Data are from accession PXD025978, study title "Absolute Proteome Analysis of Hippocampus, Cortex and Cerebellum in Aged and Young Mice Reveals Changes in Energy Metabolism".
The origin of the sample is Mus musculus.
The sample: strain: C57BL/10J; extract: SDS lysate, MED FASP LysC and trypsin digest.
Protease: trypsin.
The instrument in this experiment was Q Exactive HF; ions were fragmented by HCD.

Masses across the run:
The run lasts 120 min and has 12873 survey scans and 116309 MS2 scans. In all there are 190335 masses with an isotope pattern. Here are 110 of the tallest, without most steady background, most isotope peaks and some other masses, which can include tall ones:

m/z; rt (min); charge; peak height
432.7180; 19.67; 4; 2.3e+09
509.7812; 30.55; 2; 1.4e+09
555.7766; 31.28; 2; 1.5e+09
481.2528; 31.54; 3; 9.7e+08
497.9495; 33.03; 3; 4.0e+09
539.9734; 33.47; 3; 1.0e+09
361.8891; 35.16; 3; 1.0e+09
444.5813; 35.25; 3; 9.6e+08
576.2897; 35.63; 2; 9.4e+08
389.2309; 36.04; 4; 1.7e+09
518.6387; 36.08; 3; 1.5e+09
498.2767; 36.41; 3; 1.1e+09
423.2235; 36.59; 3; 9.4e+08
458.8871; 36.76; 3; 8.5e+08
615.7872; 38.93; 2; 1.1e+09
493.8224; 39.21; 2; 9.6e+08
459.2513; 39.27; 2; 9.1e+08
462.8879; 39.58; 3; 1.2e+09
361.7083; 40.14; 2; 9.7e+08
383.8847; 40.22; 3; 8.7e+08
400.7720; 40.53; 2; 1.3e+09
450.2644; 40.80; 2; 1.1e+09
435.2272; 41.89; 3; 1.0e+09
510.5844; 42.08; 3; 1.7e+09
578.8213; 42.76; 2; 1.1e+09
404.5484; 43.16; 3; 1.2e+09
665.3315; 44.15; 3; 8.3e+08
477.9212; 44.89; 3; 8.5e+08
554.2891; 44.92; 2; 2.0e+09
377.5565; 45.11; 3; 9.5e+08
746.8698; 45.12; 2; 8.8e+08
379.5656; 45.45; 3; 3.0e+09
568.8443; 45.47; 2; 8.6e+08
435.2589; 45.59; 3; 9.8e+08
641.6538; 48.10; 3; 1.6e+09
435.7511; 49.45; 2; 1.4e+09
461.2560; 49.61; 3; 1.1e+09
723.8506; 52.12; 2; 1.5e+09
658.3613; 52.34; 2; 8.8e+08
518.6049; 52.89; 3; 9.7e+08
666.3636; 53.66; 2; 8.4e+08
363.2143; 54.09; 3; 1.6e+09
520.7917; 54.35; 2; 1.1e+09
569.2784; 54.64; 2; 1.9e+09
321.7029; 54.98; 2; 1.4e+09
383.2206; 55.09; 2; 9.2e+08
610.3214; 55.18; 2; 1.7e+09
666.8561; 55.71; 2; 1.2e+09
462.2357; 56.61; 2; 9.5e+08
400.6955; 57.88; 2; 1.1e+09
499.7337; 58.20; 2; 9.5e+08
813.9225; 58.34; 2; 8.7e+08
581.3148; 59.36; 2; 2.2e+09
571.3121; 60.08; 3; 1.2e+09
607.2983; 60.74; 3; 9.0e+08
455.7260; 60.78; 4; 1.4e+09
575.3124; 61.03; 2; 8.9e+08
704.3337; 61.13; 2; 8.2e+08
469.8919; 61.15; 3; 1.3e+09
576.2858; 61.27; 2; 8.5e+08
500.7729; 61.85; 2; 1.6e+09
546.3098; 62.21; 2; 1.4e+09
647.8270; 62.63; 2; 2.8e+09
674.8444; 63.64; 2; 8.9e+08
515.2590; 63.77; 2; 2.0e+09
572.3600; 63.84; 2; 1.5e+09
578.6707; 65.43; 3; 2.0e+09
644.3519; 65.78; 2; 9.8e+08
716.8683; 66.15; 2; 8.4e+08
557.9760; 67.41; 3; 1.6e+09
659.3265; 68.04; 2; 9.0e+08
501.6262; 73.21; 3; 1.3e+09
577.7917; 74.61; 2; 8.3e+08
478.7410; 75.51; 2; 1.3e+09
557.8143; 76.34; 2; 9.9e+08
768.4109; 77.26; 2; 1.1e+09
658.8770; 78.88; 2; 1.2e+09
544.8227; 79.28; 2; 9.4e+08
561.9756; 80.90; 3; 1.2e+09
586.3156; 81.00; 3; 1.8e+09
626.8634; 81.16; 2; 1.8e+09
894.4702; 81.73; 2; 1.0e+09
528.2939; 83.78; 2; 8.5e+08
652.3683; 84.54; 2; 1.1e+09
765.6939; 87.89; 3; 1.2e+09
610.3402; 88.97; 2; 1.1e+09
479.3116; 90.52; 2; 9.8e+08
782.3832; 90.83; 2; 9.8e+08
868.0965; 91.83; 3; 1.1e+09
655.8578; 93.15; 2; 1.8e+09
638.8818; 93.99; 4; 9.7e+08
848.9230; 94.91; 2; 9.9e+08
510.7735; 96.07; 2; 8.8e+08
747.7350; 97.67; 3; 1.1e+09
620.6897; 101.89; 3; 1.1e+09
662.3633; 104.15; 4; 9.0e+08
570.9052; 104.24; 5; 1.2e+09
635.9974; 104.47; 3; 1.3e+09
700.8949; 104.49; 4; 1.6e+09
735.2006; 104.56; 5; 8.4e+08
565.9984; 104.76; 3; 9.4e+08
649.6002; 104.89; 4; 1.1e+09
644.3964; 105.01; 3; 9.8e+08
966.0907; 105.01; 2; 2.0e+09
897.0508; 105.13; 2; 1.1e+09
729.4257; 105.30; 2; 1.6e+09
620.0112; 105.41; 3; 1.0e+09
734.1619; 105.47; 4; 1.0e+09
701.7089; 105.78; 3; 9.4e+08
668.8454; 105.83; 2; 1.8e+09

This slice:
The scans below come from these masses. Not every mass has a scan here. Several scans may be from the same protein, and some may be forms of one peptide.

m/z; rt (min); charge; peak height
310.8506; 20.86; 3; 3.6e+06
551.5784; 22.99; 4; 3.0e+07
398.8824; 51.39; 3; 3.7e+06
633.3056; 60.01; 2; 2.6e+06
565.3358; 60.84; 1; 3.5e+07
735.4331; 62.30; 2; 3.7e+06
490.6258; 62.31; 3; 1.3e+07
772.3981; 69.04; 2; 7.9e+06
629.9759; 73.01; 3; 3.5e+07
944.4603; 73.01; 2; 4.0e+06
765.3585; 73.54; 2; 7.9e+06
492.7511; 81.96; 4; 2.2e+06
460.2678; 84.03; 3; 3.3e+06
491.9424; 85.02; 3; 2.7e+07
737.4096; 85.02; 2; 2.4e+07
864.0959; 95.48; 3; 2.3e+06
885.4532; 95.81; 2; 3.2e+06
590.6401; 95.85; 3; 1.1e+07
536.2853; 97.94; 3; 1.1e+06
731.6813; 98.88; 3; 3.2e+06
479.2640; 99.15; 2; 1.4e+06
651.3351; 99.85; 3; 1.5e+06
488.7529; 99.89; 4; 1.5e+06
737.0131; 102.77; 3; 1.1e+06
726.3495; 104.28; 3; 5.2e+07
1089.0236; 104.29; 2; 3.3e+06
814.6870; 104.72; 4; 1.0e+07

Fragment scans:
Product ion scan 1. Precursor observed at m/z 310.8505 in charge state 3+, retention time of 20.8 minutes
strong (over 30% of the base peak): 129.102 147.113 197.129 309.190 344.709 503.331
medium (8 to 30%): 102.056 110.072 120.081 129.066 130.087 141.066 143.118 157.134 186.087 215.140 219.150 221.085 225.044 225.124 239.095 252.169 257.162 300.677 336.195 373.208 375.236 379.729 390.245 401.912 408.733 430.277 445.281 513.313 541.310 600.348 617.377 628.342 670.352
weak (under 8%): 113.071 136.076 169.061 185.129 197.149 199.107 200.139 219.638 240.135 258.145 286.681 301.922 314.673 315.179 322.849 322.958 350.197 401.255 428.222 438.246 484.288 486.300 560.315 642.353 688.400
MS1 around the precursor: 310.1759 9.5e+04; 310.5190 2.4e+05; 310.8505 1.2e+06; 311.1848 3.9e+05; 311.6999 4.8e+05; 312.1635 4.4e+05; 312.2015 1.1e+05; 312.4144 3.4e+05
Identified fragments: [(147.113, "y1"), (390.245, "y3"), (503.331, "y4"), (252.169, "y4 2+"), (617.377, "y5"), (309.190, "y5 2+"), (344.709, "y6 2+"), (401.255, "y7 2+"), (129.102, "y1-H2O"), (130.087, "y1-NH3"), (486.300, "y4-NH3"), (600.348, "y5-NH3"), (300.677, "y5-NH3 2+"), (336.195, "y6-NH3 2+"), (225.124, "b2-H2O"), (102.056, "a1"), (215.140, "a2"), (157.134, "int. LA-CO"), (185.129, "int. LA"), (186.087, "int. AN")]
Peptide call: ELANIRSK [99%]

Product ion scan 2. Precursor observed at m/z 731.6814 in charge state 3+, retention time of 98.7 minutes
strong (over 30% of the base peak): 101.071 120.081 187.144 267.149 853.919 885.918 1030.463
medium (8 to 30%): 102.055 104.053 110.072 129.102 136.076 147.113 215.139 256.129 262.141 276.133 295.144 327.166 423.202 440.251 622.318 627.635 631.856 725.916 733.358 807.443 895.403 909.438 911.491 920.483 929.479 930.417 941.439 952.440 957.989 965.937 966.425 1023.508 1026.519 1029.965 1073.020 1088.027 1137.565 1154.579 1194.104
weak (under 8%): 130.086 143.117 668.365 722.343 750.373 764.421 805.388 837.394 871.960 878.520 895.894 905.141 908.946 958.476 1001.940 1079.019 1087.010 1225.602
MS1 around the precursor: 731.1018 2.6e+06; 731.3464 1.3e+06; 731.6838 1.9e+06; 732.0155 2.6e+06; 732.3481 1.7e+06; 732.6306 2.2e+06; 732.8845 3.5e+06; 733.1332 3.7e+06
Identified fragments: [(147.113, "y1"), (764.421, "y5"), (911.491, "y6"), (1026.519, "y7"), (1154.579, "y8"), (1225.602, "y9"), (722.343, "y11 2+"), (837.394, "y13 2+"), (885.918, "y14 2+"), (295.144, "b2"), (423.202, "b3"), (129.102, "y1-H2O"), (130.086, "y1-NH3"), (805.388, "y13-CH4SO 2+"), (853.919, "y14-CH4SO 2+"), (941.439, "y15-NH3 2+"), (267.149, "a2"), (327.166, "int. QPT"), (101.071, "imm(Q)"), (102.055, "imm(E)"), (104.053, "imm(M)"), (120.081, "imm(F)")]
Peptide call: FFQPTEM(ox)AAQDFFQRWK [85%] or FFQPTEMASQDFFQRWK [15%]
More than one peptide fits the precursor and some of the fragments.

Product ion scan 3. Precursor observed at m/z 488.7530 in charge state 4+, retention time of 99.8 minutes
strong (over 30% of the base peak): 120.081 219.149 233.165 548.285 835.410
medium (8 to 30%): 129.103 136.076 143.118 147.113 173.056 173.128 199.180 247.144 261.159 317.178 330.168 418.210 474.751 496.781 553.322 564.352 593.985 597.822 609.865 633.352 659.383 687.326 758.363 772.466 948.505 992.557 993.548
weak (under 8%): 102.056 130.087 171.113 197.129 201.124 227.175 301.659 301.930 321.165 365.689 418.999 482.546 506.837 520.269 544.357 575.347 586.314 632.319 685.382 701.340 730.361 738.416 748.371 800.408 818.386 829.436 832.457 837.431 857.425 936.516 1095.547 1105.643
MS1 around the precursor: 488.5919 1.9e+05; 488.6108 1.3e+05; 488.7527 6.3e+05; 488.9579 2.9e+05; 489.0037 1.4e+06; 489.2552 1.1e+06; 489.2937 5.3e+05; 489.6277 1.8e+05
Identified fragments: [(147.113, "y1"), (520.269, "y4"), (633.352, "y5"), (317.178, "y5 2+"), (748.371, "y6"), (835.410, "y7"), (418.210, "y7 2+"), (948.505, "y8"), (474.751, "y8 2+"), (548.285, "y9 2+"), (597.822, "y10 2+"), (593.985, "y16 3+"), (632.319, "y17 3+"), (173.056, "b2"), (687.326, "b7"), (758.363, "b8"), (857.425, "b9"), (129.103, "y1-H2O"), (130.087, "y1-NH3"), (730.361, "y6-H2O"), (365.689, "y6-H2O 2+"), (818.386, "y7-NH3"), (829.436, "a9"), (143.118, "int. GL-CO"), (171.113, "int. GL"), (173.128, "int. IS-CO"), (201.124, "int. IS"), (233.165, "int. FI-CO"), (261.159, "int. FI"), (120.081, "imm(F)")]
Peptide call: GDGMRGLAVFISDIRNCK [99%]
Another precursor seems to contribute: FVLLGYLDQLRK, charge 3, m/z 488.96; its peaks: b2 247.144, y4 544.357, y5 659.383, y6 772.466, y8 992.557, y9 1105.643

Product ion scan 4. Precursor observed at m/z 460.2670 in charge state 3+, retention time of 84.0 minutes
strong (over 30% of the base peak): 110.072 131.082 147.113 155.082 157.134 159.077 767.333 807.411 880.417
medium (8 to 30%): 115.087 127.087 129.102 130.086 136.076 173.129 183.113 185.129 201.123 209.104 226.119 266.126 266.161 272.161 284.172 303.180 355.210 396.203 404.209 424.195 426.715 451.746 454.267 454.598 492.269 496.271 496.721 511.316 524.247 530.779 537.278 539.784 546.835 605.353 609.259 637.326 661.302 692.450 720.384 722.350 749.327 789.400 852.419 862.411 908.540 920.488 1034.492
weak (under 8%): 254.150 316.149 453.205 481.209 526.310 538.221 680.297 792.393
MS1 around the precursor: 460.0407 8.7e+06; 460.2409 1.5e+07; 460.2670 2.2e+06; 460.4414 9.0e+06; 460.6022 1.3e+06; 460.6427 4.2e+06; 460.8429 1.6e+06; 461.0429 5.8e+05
Identified fragments: [(147.113, "y1"), (692.450, "y5"), (908.540, "y7"), (511.316, "y8 2+"), (546.835, "y9 2+"), (129.102, "y1-H2O"), (130.086, "y1-NH3"), (526.310, "b10-H2O 2+"), (454.267, "prec-H2O 3+"), (136.076, "imm(Y)"), (454.598, "prec-H2O 3+ isotope")]
Peptide call: QSAALCLLRLYK [90%]

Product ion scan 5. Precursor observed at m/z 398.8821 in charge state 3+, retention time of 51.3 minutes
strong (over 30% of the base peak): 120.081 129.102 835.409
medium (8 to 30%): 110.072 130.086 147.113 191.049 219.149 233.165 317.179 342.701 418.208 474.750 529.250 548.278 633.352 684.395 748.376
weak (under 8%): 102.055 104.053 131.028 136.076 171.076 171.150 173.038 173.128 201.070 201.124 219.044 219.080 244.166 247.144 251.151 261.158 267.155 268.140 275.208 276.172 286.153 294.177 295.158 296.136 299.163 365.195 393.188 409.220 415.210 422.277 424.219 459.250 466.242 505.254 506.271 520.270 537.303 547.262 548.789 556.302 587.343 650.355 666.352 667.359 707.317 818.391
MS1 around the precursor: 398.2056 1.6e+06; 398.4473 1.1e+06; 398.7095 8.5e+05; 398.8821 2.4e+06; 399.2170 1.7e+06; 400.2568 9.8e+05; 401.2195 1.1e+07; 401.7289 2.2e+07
Relative to scan 3, the neutral mass is about 757.36 Da lighter. The peaks in common include that scan's y1, y4, y5, y5 2+, y6, y7, y7 2+ and y8 2+.
Identified fragments: [(147.113, "y1"), (520.270, "y4"), (633.352, "y5"), (317.179, "y5 2+"), (748.376, "y6"), (835.409, "y7"), (418.208, "y7 2+"), (474.750, "y8 2+"), (247.144, "b2"), (129.102, "y1-H2O"), (130.086, "y1-NH3"), (818.391, "y7-NH3"), (466.242, "y8-NH3 2+"), (219.149, "a2"), (173.128, "int. IS-CO"), (201.124, "int. IS"), (233.165, "int. FI-CO"), (261.158, "int. FI"), (120.081, "imm(F)")]
Peptide call: VFISDIRNCK [99%]

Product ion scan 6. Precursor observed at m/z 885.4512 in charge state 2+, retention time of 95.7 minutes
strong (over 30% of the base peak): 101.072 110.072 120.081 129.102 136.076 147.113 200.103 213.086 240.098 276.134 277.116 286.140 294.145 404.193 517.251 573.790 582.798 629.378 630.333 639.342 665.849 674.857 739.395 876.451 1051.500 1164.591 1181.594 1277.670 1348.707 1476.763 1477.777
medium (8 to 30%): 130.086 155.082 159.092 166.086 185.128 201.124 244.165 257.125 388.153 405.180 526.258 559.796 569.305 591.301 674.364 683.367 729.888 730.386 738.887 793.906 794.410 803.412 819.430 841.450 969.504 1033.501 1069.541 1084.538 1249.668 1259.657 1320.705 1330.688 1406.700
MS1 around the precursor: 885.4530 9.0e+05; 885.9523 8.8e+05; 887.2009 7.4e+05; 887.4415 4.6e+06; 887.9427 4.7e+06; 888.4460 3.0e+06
Identified fragments: [(166.086, "y1"), (294.145, "y2"), (569.305, "b5"), (1051.500, "b9"), (526.258, "b9 2+"), (1164.591, "b10"), (582.798, "b10 2+"), (1277.670, "b11"), (639.342, "b11 2+"), (1348.707, "b12"), (674.857, "b12 2+"), (1476.763, "b13"), (738.887, "b13 2+"), (276.134, "y2-H2O"), (277.116, "y2-NH3"), (404.193, "y3-H2O"), (405.180, "y3-NH3"), (1033.501, "b9-H2O"), (517.251, "b9-H2O 2+"), (573.790, "b10-H2O 2+"), (1259.657, "b11-H2O"), (630.333, "b11-H2O 2+"), (1330.688, "b12-H2O"), (665.849, "b12-H2O 2+"), (729.888, "b13-H2O 2+"), (793.906, "b14-H2O 2+"), (794.410, "b14-NH3 2+"), (1249.668, "a11"), (1320.705, "a12"), (876.451, "prec-H2O 2+"), (185.128, "int. LA"), (200.103, "int. AQ"), (257.125, "int. QQ"), (101.072, "imm(Q)"), (110.072, "imm(H)"), (120.081, "imm(F)"), (730.386, "b13-H2O 2+ isotope"), (739.395, "b13 2+ isotope"), (1477.777, "b13 isotope")]
Peptide call: EPVSRHLCELLAQQF [90%]

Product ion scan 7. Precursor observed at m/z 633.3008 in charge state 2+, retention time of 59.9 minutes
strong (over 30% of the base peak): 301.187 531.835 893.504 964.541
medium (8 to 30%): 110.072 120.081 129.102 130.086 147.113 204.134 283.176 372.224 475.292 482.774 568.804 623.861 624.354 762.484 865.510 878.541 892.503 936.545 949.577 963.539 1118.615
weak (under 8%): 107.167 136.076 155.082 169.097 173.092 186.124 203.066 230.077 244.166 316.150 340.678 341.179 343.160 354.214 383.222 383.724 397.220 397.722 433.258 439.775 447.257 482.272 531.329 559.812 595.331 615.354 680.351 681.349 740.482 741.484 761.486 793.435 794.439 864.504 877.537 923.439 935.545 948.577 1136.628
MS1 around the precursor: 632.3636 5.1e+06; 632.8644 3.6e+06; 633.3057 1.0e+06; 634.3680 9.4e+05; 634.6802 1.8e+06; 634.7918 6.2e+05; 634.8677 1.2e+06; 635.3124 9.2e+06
Identified fragments: no ion series assigned
Peptide call: no peptide assigned

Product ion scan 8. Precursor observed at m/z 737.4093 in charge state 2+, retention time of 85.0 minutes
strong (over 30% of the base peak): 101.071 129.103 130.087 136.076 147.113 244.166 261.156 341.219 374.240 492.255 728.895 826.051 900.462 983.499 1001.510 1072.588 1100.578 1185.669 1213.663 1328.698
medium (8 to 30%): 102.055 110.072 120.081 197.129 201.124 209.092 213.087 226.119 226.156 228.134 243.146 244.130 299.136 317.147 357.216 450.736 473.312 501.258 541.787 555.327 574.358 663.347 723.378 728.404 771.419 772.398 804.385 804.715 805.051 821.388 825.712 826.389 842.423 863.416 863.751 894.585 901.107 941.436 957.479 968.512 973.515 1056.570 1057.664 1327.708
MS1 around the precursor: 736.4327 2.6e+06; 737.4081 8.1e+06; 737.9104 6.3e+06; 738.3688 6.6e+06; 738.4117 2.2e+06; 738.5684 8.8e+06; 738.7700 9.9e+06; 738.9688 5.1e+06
Identified fragments: [(147.113, "y1"), (261.156, "y2"), (374.240, "y3"), (473.312, "y4"), (574.358, "y5"), (555.327, "b5"), (771.419, "b7"), (900.462, "b8"), (450.736, "b8 2+"), (1001.510, "b9"), (501.258, "b9 2+"), (1100.578, "b10"), (1213.663, "b11"), (1327.708, "b12"), (129.103, "y1-H2O"), (130.087, "y1-NH3"), (243.146, "y2-H2O"), (244.130, "y2-NH3"), (357.216, "y3-NH3"), (983.499, "b9-H2O"), (492.255, "b9-H2O 2+"), (541.787, "b10-H2O 2+"), (973.515, "a9"), (1072.588, "a10"), (1185.669, "a11"), (728.404, "prec-H2O 2+"), (728.895, "prec-NH3 2+"), (201.124, "int. TV"), (228.134, "int. LN"), (102.055, "imm(E)")]
Peptide call: GRLVECLETVLNK [98%]

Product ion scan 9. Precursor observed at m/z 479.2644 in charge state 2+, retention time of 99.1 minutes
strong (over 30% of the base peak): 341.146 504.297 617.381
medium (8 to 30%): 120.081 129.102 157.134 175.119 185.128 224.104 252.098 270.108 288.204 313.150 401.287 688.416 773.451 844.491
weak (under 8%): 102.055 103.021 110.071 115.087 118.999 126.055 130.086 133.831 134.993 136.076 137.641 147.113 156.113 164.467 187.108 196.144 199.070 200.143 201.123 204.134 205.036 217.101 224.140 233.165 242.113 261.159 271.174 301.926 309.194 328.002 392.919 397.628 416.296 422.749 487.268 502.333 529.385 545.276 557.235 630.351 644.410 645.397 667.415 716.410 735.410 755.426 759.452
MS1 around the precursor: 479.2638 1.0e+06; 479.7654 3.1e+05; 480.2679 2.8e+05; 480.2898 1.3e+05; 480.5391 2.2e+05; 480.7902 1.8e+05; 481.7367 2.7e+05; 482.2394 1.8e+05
Identified fragments: [(175.119, "y1"), (288.204, "y2"), (401.287, "y3"), (504.297, "y4"), (617.381, "y5"), (309.194, "y5 2+"), (688.416, "y6"), (759.452, "y7"), (199.070, "b2"), (270.108, "b3"), (341.146, "b4"), (557.235, "b6"), (271.174, "y2-NH3"), (487.268, "y4-NH3"), (252.098, "b3-H2O"), (242.113, "a3"), (313.150, "a4"), (157.134, "int. AL-CO"), (185.128, "int. AL"), (217.101, "int. LC")]
Peptide call: (pyro)-QSAALCLLR [99%]

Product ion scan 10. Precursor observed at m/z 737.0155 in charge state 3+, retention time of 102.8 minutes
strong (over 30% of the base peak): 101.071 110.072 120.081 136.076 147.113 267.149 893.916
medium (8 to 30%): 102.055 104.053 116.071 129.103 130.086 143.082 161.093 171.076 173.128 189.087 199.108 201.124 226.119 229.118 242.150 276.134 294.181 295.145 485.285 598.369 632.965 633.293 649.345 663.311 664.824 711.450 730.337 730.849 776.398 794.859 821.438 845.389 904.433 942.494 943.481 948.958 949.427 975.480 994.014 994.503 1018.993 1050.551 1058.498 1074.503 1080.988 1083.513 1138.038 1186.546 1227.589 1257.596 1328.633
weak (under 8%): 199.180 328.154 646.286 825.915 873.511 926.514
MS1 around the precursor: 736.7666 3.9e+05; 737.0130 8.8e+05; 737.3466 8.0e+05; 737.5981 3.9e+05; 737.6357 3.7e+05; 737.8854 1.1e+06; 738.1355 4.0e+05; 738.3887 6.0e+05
Relative to scan 2, the neutral mass is about 16.00 Da heavier. The peaks in common include that scan's b2 and y1. Moved by the same mass, divided by the ion's charge: scan 2's y11 2+ to 730.337, y13 2+ to 845.389, y14 2+ to 893.916.
Identified fragments: [(147.113, "y1"), (649.345, "y4"), (943.481, "y6"), (1058.498, "y7"), (1186.546, "y8"), (1257.596, "y9"), (1328.633, "y10"), (664.824, "y10 2+"), (730.337, "y11 2+"), (794.859, "y12 2+"), (845.389, "y13 2+"), (893.916, "y14 2+"), (295.145, "b2"), (129.103, "y1-H2O"), (130.086, "y1-NH3"), (949.427, "y15-NH3 2+"), (267.149, "a2"), (101.071, "imm(Q)"), (102.055, "imm(E)"), (104.053, "imm(M)"), (120.081, "imm(F)")]
Peptide call: FFQPTEMAAQDFFQRW(diox)K [85%] or anything else [15%]

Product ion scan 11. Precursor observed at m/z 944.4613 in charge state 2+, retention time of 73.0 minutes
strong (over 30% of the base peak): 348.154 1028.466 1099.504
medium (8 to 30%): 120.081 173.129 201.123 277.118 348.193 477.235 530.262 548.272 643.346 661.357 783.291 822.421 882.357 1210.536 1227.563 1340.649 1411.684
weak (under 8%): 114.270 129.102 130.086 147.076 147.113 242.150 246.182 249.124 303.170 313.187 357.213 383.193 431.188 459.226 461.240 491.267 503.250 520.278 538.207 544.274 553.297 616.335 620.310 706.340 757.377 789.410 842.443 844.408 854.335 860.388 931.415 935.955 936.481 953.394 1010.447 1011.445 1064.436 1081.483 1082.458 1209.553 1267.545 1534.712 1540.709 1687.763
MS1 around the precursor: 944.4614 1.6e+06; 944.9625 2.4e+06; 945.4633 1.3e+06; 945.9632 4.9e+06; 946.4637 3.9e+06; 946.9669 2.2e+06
Identified fragments: [(147.113, "y1"), (246.182, "y2"), (491.267, "y4"), (620.310, "y5"), (757.377, "y6"), (931.415, "y8"), (1028.466, "y9"), (1099.504, "y10"), (1227.563, "y11"), (1340.649, "y12"), (1411.684, "y13"), (706.340, "y13 2+"), (844.408, "y15 2+"), (201.123, "b2"), (348.193, "b3"), (477.235, "b4"), (548.272, "b5"), (661.357, "b6"), (789.410, "b7"), (129.102, "y1-H2O"), (130.086, "y1-NH3"), (1010.447, "y9-H2O"), (1011.445, "y9-NH3"), (1081.483, "y10-H2O"), (1209.553, "y11-H2O"), (1210.536, "y11-NH3"), (459.226, "b4-H2O"), (530.262, "b5-H2O"), (643.346, "b6-H2O"), (842.443, "b8-H2O"), (173.129, "a2"), (520.278, "a5"), (935.955, "prec-NH3 2+"), (242.150, "int. LQ"), (249.124, "int. FE-CO"), (277.118, "int. FE"), (313.187, "int. ALQ"), (348.154, "int. FEA"), (461.240, "int. FEAL"), (538.207, "int. PACHE"), (120.081, "imm(F)")]
Peptide call: TVFEALQAPACHENMVK [99%]

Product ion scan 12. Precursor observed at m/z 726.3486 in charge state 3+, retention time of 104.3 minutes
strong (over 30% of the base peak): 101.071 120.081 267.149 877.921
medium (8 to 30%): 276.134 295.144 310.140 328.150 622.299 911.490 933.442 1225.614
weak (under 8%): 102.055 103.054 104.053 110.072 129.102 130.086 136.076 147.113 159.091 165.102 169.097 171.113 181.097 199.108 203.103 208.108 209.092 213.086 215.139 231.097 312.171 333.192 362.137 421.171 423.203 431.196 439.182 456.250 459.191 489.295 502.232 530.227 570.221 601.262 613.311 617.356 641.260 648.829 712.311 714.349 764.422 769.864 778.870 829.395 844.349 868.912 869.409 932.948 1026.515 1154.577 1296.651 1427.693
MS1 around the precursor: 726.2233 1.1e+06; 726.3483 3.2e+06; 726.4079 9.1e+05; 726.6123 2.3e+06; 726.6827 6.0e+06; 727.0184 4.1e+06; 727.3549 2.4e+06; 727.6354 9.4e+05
Compared with scan 2, the neutral mass is about 16.00 Da lighter. Recurring here: that scan's b2, b3, y1, y5, y6, y7, y8 and y9. Shifted by that mass, divided by the ion's charge: scan 2's y11 2+ to 714.349, y13 2+ to 829.395, y14 2+ to 877.921.
Identified fragments: [(147.113, "y1"), (333.192, "y2"), (489.295, "y3"), (617.356, "y4"), (764.422, "y5"), (911.490, "y6"), (456.250, "y6 2+"), (1026.515, "y7"), (1154.577, "y8"), (1225.614, "y9"), (613.311, "y9 2+"), (1296.651, "y10"), (648.829, "y10 2+"), (1427.693, "y11"), (714.349, "y11 2+"), (778.870, "y12 2+"), (829.395, "y13 2+"), (877.921, "y14 2+"), (295.144, "b2"), (423.203, "b3"), (129.102, "y1-H2O"), (130.086, "y1-NH3"), (769.864, "y12-H2O 2+"), (868.912, "y14-H2O 2+"), (869.409, "y14-NH3 2+"), (932.948, "y15-H2O 2+"), (933.442, "y15-NH3 2+"), (267.149, "a2"), (171.113, "int. PT-CO"), (181.097, "int. PT-H2O"), (199.108, "int. PT"), (203.103, "int. TE-CO"), (213.086, "int. TE-H2O"), (231.097, "int. TE"), (276.134, "int. FQ"), (310.140, "int. PTE-H2O"), (328.150, "int. PTE"), (362.137, "int. TEM"), (459.191, "int. PTEM"), (530.227, "int. PTEMA"), (601.262, "int. PTEMAA"), (101.071, "imm(Q)"), (102.055, "imm(E)"), (104.053, "imm(M)"), (120.081, "imm(F)"), (159.091, "imm(W)")]
Peptide call: FFQPTEMAAQDFFQRWK [99%]

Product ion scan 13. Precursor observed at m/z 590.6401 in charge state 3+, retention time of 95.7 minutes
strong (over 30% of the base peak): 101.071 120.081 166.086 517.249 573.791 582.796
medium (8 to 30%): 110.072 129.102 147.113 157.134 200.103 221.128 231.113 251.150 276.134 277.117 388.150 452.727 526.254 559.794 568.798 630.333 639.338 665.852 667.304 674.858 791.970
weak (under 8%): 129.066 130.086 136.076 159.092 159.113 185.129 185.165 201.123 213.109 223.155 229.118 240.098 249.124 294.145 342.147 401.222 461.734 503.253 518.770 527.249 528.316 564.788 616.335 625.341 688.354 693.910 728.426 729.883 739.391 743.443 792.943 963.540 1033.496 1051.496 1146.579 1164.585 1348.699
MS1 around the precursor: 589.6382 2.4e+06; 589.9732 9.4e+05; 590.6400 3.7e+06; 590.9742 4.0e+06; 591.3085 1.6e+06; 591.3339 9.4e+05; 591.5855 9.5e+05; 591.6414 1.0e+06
The same neutral mass as scan 6, at another charge and at about the same time. Recurring here: that scan's b9 2+, b10, b10 2+, b11 2+, b12, b12 2+, y1 and y2.
Identified fragments: [(166.086, "y1"), (294.145, "y2"), (461.734, "b8 2+"), (1051.496, "b9"), (526.254, "b9 2+"), (1164.585, "b10"), (582.796, "b10 2+"), (639.338, "b11 2+"), (1348.699, "b12"), (674.858, "b12 2+"), (276.134, "y2-H2O"), (277.117, "y2-NH3"), (688.354, "b6-H2O"), (401.222, "b7-H2O 2+"), (452.727, "b8-H2O 2+"), (1033.496, "b9-H2O"), (517.249, "b9-H2O 2+"), (1146.579, "b10-H2O"), (573.791, "b10-H2O 2+"), (630.333, "b11-H2O 2+"), (665.852, "b12-H2O 2+"), (729.883, "b13-H2O 2+"), (157.134, "int. LA-CO"), (185.129, "int. LA"), (200.103, "int. AQ"), (223.155, "int. HL-CO"), (251.150, "int. HL"), (101.071, "imm(Q)"), (110.072, "imm(H)"), (120.081, "imm(F)")]
Peptide call: EPVSRHLCELLAQQF [98%]

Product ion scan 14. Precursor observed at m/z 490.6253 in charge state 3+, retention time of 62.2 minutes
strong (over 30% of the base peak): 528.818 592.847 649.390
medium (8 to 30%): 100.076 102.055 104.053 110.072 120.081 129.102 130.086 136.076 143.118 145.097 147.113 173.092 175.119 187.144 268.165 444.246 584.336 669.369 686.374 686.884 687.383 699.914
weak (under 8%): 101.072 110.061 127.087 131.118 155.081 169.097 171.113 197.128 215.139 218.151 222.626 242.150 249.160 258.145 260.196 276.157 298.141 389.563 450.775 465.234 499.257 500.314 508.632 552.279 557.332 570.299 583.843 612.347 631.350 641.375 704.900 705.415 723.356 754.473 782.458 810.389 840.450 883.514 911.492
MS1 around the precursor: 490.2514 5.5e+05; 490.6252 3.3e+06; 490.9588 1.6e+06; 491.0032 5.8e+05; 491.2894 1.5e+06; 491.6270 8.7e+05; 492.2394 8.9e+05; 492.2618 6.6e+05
Identified fragments: [(175.119, "y1"), (631.350, "y6"), (450.775, "y8 2+"), (528.818, "y10 2+"), (592.847, "y11 2+"), (649.390, "y12 2+"), (699.914, "y13 2+"), (173.092, "b2"), (883.514, "y8-NH3"), (583.843, "y11-H2O 2+"), (584.336, "y11-NH3 2+"), (155.081, "b2-H2O"), (268.165, "b3-H2O"), (145.097, "a2"), (187.144, "int. TI-CO"), (197.128, "int. TI-H2O"), (215.139, "int. TI"), (242.150, "int. IQ"), (101.072, "imm(Q)")]
Peptide call: ATIQGVLRAGSQLR [99%]

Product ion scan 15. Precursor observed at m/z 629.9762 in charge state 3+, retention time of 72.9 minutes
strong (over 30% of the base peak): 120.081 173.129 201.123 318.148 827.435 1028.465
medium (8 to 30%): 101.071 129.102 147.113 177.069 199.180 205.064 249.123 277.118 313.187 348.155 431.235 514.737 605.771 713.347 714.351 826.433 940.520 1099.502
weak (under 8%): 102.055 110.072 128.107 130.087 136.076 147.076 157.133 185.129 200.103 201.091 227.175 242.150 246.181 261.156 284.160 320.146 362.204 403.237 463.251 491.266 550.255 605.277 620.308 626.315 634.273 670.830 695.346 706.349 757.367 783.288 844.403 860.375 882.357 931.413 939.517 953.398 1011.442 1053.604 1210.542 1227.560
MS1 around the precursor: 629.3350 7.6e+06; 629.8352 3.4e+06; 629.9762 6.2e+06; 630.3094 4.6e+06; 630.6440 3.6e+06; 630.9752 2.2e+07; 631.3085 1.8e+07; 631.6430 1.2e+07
Same neutral mass as scan 11, at another charge and at about the same time. Shared peaks include that scan's y5, y6, y8, y9, y10, y11, y13 2+ and y15 2+.
Identified fragments: [(147.113, "y1"), (246.181, "y2"), (491.266, "y4"), (620.308, "y5"), (757.367, "y6"), (860.375, "y7"), (931.413, "y8"), (1028.465, "y9"), (514.737, "y9 2+"), (1099.502, "y10"), (550.255, "y10 2+"), (1227.560, "y11"), (670.830, "y12 2+"), (706.349, "y13 2+"), (844.403, "y15 2+"), (201.123, "b2"), (129.102, "y1-H2O"), (130.087, "y1-NH3"), (1011.442, "y9-NH3"), (1210.542, "y11-NH3"), (605.277, "y11-H2O 2+"), (605.771, "y11-NH3 2+"), (173.129, "a2"), (157.133, "int. AL-CO"), (185.129, "int. AL"), (200.103, "int. QA"), (242.150, "int. LQ"), (249.123, "int. FE-CO"), (277.118, "int. FE"), (313.187, "int. ALQ"), (348.155, "int. FEA"), (101.071, "imm(Q)"), (102.055, "imm(E)"), (110.072, "imm(H)"), (120.081, "imm(F)")]
Peptide call: TVFEALQAPACHENMVK [99%]
Another precursor seems to contribute: TCLLISYTTNK, charge 2, m/z 628.83; its peaks: b2 205.064, y2 261.156, b3 318.148, y3 362.204, b4 431.235, y4 463.251, y5 626.315, y6 713.347, y7 826.433, y8 939.517

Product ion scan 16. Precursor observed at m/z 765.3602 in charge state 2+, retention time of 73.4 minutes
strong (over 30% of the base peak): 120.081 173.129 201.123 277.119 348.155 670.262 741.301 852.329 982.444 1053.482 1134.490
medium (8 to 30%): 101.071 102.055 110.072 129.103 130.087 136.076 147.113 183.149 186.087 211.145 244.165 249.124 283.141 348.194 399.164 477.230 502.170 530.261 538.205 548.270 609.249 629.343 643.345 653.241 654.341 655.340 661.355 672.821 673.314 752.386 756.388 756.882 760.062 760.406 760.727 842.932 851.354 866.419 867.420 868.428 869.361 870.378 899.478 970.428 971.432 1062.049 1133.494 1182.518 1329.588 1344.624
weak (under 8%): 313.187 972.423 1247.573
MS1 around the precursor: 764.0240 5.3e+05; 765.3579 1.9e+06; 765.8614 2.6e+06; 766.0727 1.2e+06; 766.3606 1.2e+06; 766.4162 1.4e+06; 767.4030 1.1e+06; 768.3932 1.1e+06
Compared with scan 15, the neutral mass is about 358.20 Da lighter. Shared peaks include that scan's b2. Moved by the same mass: that scan's y6 to 399.164 (y3 here), y7 to 502.170 (y4 here), y9 to 670.262 (y6 here), y10 to 741.301 (y7 here), y11 to 869.361 (y8 here).
Identified fragments: [(399.164, "y3"), (502.170, "y4"), (670.262, "y6"), (741.301, "y7"), (869.361, "y8"), (982.444, "y9"), (1053.482, "y10"), (1182.518, "y11"), (1329.588, "y12"), (201.123, "b2"), (348.194, "b3"), (477.230, "b4"), (548.270, "b5"), (661.355, "b6"), (653.241, "y6-NH3"), (851.354, "y8-H2O"), (852.329, "y8-NH3"), (530.261, "b5-H2O"), (643.345, "b6-H2O"), (173.129, "a2"), (249.124, "int. FE-CO"), (277.119, "int. FE"), (313.187, "int. ALQ"), (348.155, "int. FEA"), (538.205, "int. PACHE"), (101.071, "imm(Q)"), (102.055, "imm(E)"), (110.072, "imm(H)"), (120.081, "imm(F)")]
Peptide call: TVFEALQAPACHEN [99%]

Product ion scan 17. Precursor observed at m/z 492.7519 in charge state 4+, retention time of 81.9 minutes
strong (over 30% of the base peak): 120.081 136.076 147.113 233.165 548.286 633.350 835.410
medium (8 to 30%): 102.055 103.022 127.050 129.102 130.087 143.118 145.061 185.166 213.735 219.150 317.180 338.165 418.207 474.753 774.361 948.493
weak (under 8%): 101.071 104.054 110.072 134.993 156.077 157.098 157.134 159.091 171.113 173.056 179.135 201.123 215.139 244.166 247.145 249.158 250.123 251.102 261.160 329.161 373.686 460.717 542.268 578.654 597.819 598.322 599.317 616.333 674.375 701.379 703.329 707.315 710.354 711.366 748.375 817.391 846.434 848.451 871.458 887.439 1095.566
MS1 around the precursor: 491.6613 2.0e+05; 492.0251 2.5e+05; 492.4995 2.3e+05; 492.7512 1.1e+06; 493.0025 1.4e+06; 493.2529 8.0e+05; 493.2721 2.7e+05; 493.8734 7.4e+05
Relative to scan 3, the neutral mass is about 16.00 Da heavier. Shared peaks include scan 3's y5 2+, y6, y7, y7 2+, y8, y8 2+, y9 2+ and y10 2+. Shifted by that mass, divided by the ion's charge: scan 3's b7 to 703.329, b8 to 774.361, y16 3+ to 599.317.
Identified fragments: [(147.113, "y1"), (250.123, "y2"), (633.350, "y5"), (317.180, "y5 2+"), (748.375, "y6"), (835.410, "y7"), (418.207, "y7 2+"), (948.493, "y8"), (474.753, "y8 2+"), (1095.566, "y9"), (548.286, "y9 2+"), (597.819, "y10 2+"), (599.317, "y16 3+"), (173.056, "b2"), (703.329, "b7"), (774.361, "b8"), (129.102, "y1-H2O"), (130.087, "y1-NH3"), (616.333, "y5-NH3"), (817.391, "y7-H2O"), (145.061, "a2"), (143.118, "int. GL-CO"), (171.113, "int. GL"), (201.123, "int. IS"), (219.150, "int. VF-CO"), (233.165, "int. FI-CO"), (247.145, "int. VF"), (261.160, "int. FI"), (104.054, "imm(M)"), (120.081, "imm(F)"), (598.322, "y10 2+ isotope")]
Peptide call: GDGM(ox)RGLAVFISDIRNCK [99%]

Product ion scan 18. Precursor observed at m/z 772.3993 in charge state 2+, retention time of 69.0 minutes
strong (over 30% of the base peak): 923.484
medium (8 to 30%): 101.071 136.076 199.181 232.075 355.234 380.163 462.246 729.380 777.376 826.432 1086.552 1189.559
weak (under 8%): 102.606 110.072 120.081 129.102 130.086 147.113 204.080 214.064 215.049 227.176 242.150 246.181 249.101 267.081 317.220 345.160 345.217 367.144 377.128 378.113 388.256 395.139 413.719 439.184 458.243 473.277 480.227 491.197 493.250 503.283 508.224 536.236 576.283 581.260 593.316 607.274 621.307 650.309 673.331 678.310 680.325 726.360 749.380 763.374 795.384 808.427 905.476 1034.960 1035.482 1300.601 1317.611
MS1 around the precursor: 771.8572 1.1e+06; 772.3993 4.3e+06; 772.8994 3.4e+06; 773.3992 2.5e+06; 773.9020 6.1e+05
Identified fragments: [(147.113, "y1"), (246.181, "y2"), (317.220, "y3"), (388.256, "y4"), (503.283, "y5"), (729.380, "y7"), (826.432, "y8"), (413.719, "y8 2+"), (923.484, "y9"), (462.246, "y9 2+"), (1086.552, "y10"), (1189.559, "y11"), (1317.611, "y12"), (227.176, "b2"), (355.234, "b3"), (458.243, "b4"), (621.307, "b5"), (129.102, "y1-H2O"), (130.086, "y1-NH3"), (808.427, "y8-H2O"), (905.476, "y9-H2O"), (1300.601, "y12-NH3"), (650.309, "y12-H2O 2+"), (199.181, "a2"), (593.316, "a5"), (204.080, "int. QC-CO"), (232.075, "int. QC"), (242.150, "int. LQ"), (267.081, "int. CY"), (345.160, "int. LQC"), (395.139, "int. QCY"), (439.184, "int. PPED"), (508.224, "int. LQCY"), (536.236, "int. PPPED"), (581.260, "int. PPEDAA"), (607.274, "int. PPPEDA"), (101.071, "imm(Q)"), (136.076, "imm(Y)")]
Peptide call: LLQCYPPPEDAAVK [99%]

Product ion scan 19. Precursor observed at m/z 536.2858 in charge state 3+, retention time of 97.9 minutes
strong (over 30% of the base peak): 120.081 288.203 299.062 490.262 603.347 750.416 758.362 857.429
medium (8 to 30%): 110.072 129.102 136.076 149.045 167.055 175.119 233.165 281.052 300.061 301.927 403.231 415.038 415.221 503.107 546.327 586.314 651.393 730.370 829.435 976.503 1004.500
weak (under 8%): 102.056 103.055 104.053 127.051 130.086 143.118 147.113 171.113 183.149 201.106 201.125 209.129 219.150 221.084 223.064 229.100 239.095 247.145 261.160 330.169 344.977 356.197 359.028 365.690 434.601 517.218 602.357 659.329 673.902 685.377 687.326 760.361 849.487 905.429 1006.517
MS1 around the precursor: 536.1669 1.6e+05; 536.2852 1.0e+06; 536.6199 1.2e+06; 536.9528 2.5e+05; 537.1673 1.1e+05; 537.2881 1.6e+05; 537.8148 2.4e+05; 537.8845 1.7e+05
Compared with scan 3, this peptide measures about 345.15 Da lighter. The peaks in common include scan 3's b7, b8 and b9. Shifted by that mass: that scan's y4 to 175.119 (y1 here), y5 to 288.203 (y2 here), y6 to 403.231 (y3 here), y7 to 490.262 (y4 here), y8 to 603.347 (y5 here).
Identified fragments: [(175.119, "y1"), (288.203, "y2"), (403.231, "y3"), (490.262, "y4"), (603.347, "y5"), (750.416, "y6"), (849.487, "y7"), (517.218, "b5"), (687.326, "b7"), (758.362, "b8"), (857.429, "b9"), (1004.500, "b10"), (586.314, "y5-NH3"), (659.329, "a7"), (730.370, "a8"), (829.435, "a9"), (976.503, "a10"), (143.118, "int. GL-CO"), (171.113, "int. GL"), (201.125, "int. IS"), (219.150, "int. VF-CO"), (233.165, "int. FI-CO"), (247.145, "int. VF"), (261.160, "int. FI"), (104.053, "imm(M)"), (120.081, "imm(F)")]
Peptide call: GDGMRGLAVFISDIR [99%]

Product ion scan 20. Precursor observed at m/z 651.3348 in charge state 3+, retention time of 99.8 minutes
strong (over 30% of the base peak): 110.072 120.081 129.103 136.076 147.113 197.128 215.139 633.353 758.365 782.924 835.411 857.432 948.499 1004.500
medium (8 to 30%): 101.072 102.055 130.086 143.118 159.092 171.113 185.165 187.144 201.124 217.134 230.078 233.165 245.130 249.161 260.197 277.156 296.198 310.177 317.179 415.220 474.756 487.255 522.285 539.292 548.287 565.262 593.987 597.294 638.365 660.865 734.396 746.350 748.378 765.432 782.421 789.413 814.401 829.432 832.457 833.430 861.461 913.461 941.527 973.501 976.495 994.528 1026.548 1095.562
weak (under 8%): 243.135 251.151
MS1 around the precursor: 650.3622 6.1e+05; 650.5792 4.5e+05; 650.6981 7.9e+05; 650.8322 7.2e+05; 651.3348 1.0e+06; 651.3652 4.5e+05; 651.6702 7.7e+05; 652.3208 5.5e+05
Same neutral mass as scan 3, at another charge and at about the same time. Shared peaks include scan 3's y5, y5 2+, y6, y7, y8, y8 2+, y9 2+ and y16 3+.
Identified fragments: [(147.113, "y1"), (633.353, "y5"), (317.179, "y5 2+"), (748.378, "y6"), (835.411, "y7"), (948.499, "y8"), (474.756, "y8 2+"), (1095.562, "y9"), (548.287, "y9 2+"), (593.987, "y16 3+"), (230.078, "b3"), (758.365, "b8"), (857.432, "b9"), (1004.500, "b10"), (129.103, "y1-H2O"), (130.086, "y1-NH3"), (829.432, "a9"), (976.495, "prec 2+"), (120.081, "imm(F)")]
Peptide call: GDGMRGLAVFISDIRNCK [90%]

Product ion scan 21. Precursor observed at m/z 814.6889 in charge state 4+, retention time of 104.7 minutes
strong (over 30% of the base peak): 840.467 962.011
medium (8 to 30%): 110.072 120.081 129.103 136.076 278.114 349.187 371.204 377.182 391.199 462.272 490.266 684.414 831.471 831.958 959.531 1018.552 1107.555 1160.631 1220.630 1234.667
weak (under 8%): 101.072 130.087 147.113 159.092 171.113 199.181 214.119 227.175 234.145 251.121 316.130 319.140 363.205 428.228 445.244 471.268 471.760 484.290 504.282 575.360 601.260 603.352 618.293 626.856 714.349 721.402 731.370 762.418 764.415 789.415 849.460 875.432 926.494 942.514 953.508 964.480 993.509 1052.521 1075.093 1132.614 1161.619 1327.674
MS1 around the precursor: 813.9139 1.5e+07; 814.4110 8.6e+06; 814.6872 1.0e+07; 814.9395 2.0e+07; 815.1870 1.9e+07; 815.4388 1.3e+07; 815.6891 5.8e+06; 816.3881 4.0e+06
Identified fragments: [(147.113, "y1"), (234.145, "y2"), (371.204, "y3"), (484.290, "y4"), (831.471, "y7"), (959.531, "y8"), (626.856, "y11 2+"), (840.467, "y15 2+"), (926.494, "y17 2+"), (962.011, "y18 2+"), (1018.552, "y19 2+"), (1075.093, "y20 2+"), (1160.631, "y22 2+"), (214.119, "b3"), (377.182, "b4"), (490.266, "b5"), (603.352, "b6"), (789.415, "b8"), (993.509, "b10"), (1107.555, "b11"), (1220.630, "b12"), (130.087, "y1-NH3"), (942.514, "y8-NH3"), (471.268, "y8-H2O 2+"), (471.760, "y8-NH3 2+"), (831.958, "y15-NH3 2+"), (129.103, "a2"), (349.187, "a4"), (462.272, "a5"), (575.360, "a6"), (171.113, "int. LG"), (199.181, "int. IL-CO"), (227.175, "int. IL"), (278.114, "int. GGY"), (319.140, "int. FGN"), (391.199, "int. GGYI"), (428.228, "int. PRSS"), (101.072, "imm(Q)"), (110.072, "imm(H)"), (120.081, "imm(F)"), (136.076, "imm(Y)")]
Peptide call: VGGYILGEFGNLIAGDPRSSPPVQFSLLHSK [99%]

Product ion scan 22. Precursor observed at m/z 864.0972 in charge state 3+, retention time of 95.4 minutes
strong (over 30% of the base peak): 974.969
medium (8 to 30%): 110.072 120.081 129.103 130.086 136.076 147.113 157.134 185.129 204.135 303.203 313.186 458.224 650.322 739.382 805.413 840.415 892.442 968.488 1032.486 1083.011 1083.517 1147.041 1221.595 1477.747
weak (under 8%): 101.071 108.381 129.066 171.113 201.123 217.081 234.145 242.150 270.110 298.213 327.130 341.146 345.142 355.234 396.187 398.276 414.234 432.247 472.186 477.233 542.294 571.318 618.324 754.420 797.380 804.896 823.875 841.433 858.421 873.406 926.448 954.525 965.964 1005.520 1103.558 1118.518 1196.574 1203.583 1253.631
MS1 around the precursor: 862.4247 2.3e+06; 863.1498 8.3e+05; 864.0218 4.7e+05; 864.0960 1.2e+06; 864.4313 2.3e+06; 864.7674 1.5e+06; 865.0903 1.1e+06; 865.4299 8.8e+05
Identified fragments: [(147.113, "y1"), (204.135, "y2"), (303.203, "y3"), (432.247, "y4"), (477.233, "y9 2+"), (1477.747, "y14"), (739.382, "y14 2+"), (804.896, "y15 2+"), (840.415, "y16 2+"), (926.448, "y18 2+"), (974.969, "y19 2+"), (1032.486, "y20 2+"), (1083.011, "y21 2+"), (1118.518, "y22 2+"), (1147.041, "y23 2+"), (1203.583, "y24 2+"), (185.129, "b2"), (298.213, "b3"), (355.234, "b4"), (129.103, "y1-H2O"), (130.086, "y1-NH3"), (414.234, "y4-H2O"), (965.964, "y19-H2O 2+"), (157.134, "a2"), (858.421, "prec-NH3 3+"), (101.071, "int. GA-CO"), (129.066, "int. GA"), (171.113, "int. IG"), (217.081, "int. TD"), (242.150, "int. IGA"), (270.110, "int. DPG"), (341.146, "int. PGDA"), (345.142, "int. GATD"), (472.186, "int. PGDAM"), (120.081, "imm(F)"), (1083.517, "y21 2+ isotope")]
Peptide call: ALIGATDPGDAMPGTIRGDFCVEVGK [99%]

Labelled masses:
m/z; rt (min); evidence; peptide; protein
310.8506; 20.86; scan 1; ELANIRSK; Ap2a1 (or a close relative)
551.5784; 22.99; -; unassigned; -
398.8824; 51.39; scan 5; VFISDIRNCK; Ap2a1 (or a close relative)
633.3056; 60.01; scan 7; unassigned; -
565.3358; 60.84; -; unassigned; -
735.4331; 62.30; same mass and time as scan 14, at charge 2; ATIQGVLRAGSQLR; Ap2a1
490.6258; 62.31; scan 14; ATIQGVLRAGSQLR; Ap2a1
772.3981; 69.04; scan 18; LLQCYPPPEDAAVK; Ap2a1
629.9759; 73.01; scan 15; TVFEALQAPACHENMVK; Ap2a1
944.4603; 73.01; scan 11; TVFEALQAPACHENMVK; Ap2a1
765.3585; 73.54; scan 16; TVFEALQAPACHEN; Ap2a1 (or a close relative)
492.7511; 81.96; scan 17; GDGM(ox)RGLAVFISDIRNCK; Ap2a1 (or a close relative)
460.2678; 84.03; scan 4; QSAALCLLRLYK; Ap2a1
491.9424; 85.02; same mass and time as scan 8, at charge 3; GRLVECLETVLNK; Ap2a1
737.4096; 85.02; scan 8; GRLVECLETVLNK; Ap2a1
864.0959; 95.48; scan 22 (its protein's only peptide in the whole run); ALIGATDPGDAMPGTIRGDFCVEVGK; Ndk3 (rests on one peptide)
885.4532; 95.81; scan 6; EPVSRHLCELLAQQF; Ap2a1
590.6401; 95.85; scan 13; EPVSRHLCELLAQQF; Ap2a1
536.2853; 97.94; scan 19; GDGMRGLAVFISDIR; Ap2a1 (or a close relative)
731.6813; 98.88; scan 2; FFQPTEM(ox)AAQDFFQRWK; Ap2a1
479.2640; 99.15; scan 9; (pyro)-QSAALCLLR; Ap2a1 (or a close relative)
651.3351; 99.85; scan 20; GDGMRGLAVFISDIRNCK; Ap2a1 (or a close relative)
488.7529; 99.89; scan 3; GDGMRGLAVFISDIRNCK; Ap2a1 (or a close relative)
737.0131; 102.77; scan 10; FFQPTEMAAQDFFQRW(diox)K; Ap2a1
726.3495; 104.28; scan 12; FFQPTEMAAQDFFQRWK; Ap2a1
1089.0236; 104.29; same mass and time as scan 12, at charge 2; FFQPTEMAAQDFFQRWK; Ap2a1
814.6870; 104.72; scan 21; VGGYILGEFGNLIAGDPRSSPPVQFSLLHSK; Ap2a1

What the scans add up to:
- Scans 1, 2, 3, 4, 5, 6, 8, 9, 10, 11, 12, 13, 14, 15, 16, 17, 18, 19, 20 and 21: 14 peptides of AP-2 complex subunit alpha-1 (Ap2a1, P17426). These scans cover residues 7-24, 36-43, 166-177, 264-290, 482-529, 557-570, 864-880 and 963-977 of its 977 residues. 6 of the peptides could also come from a close relative.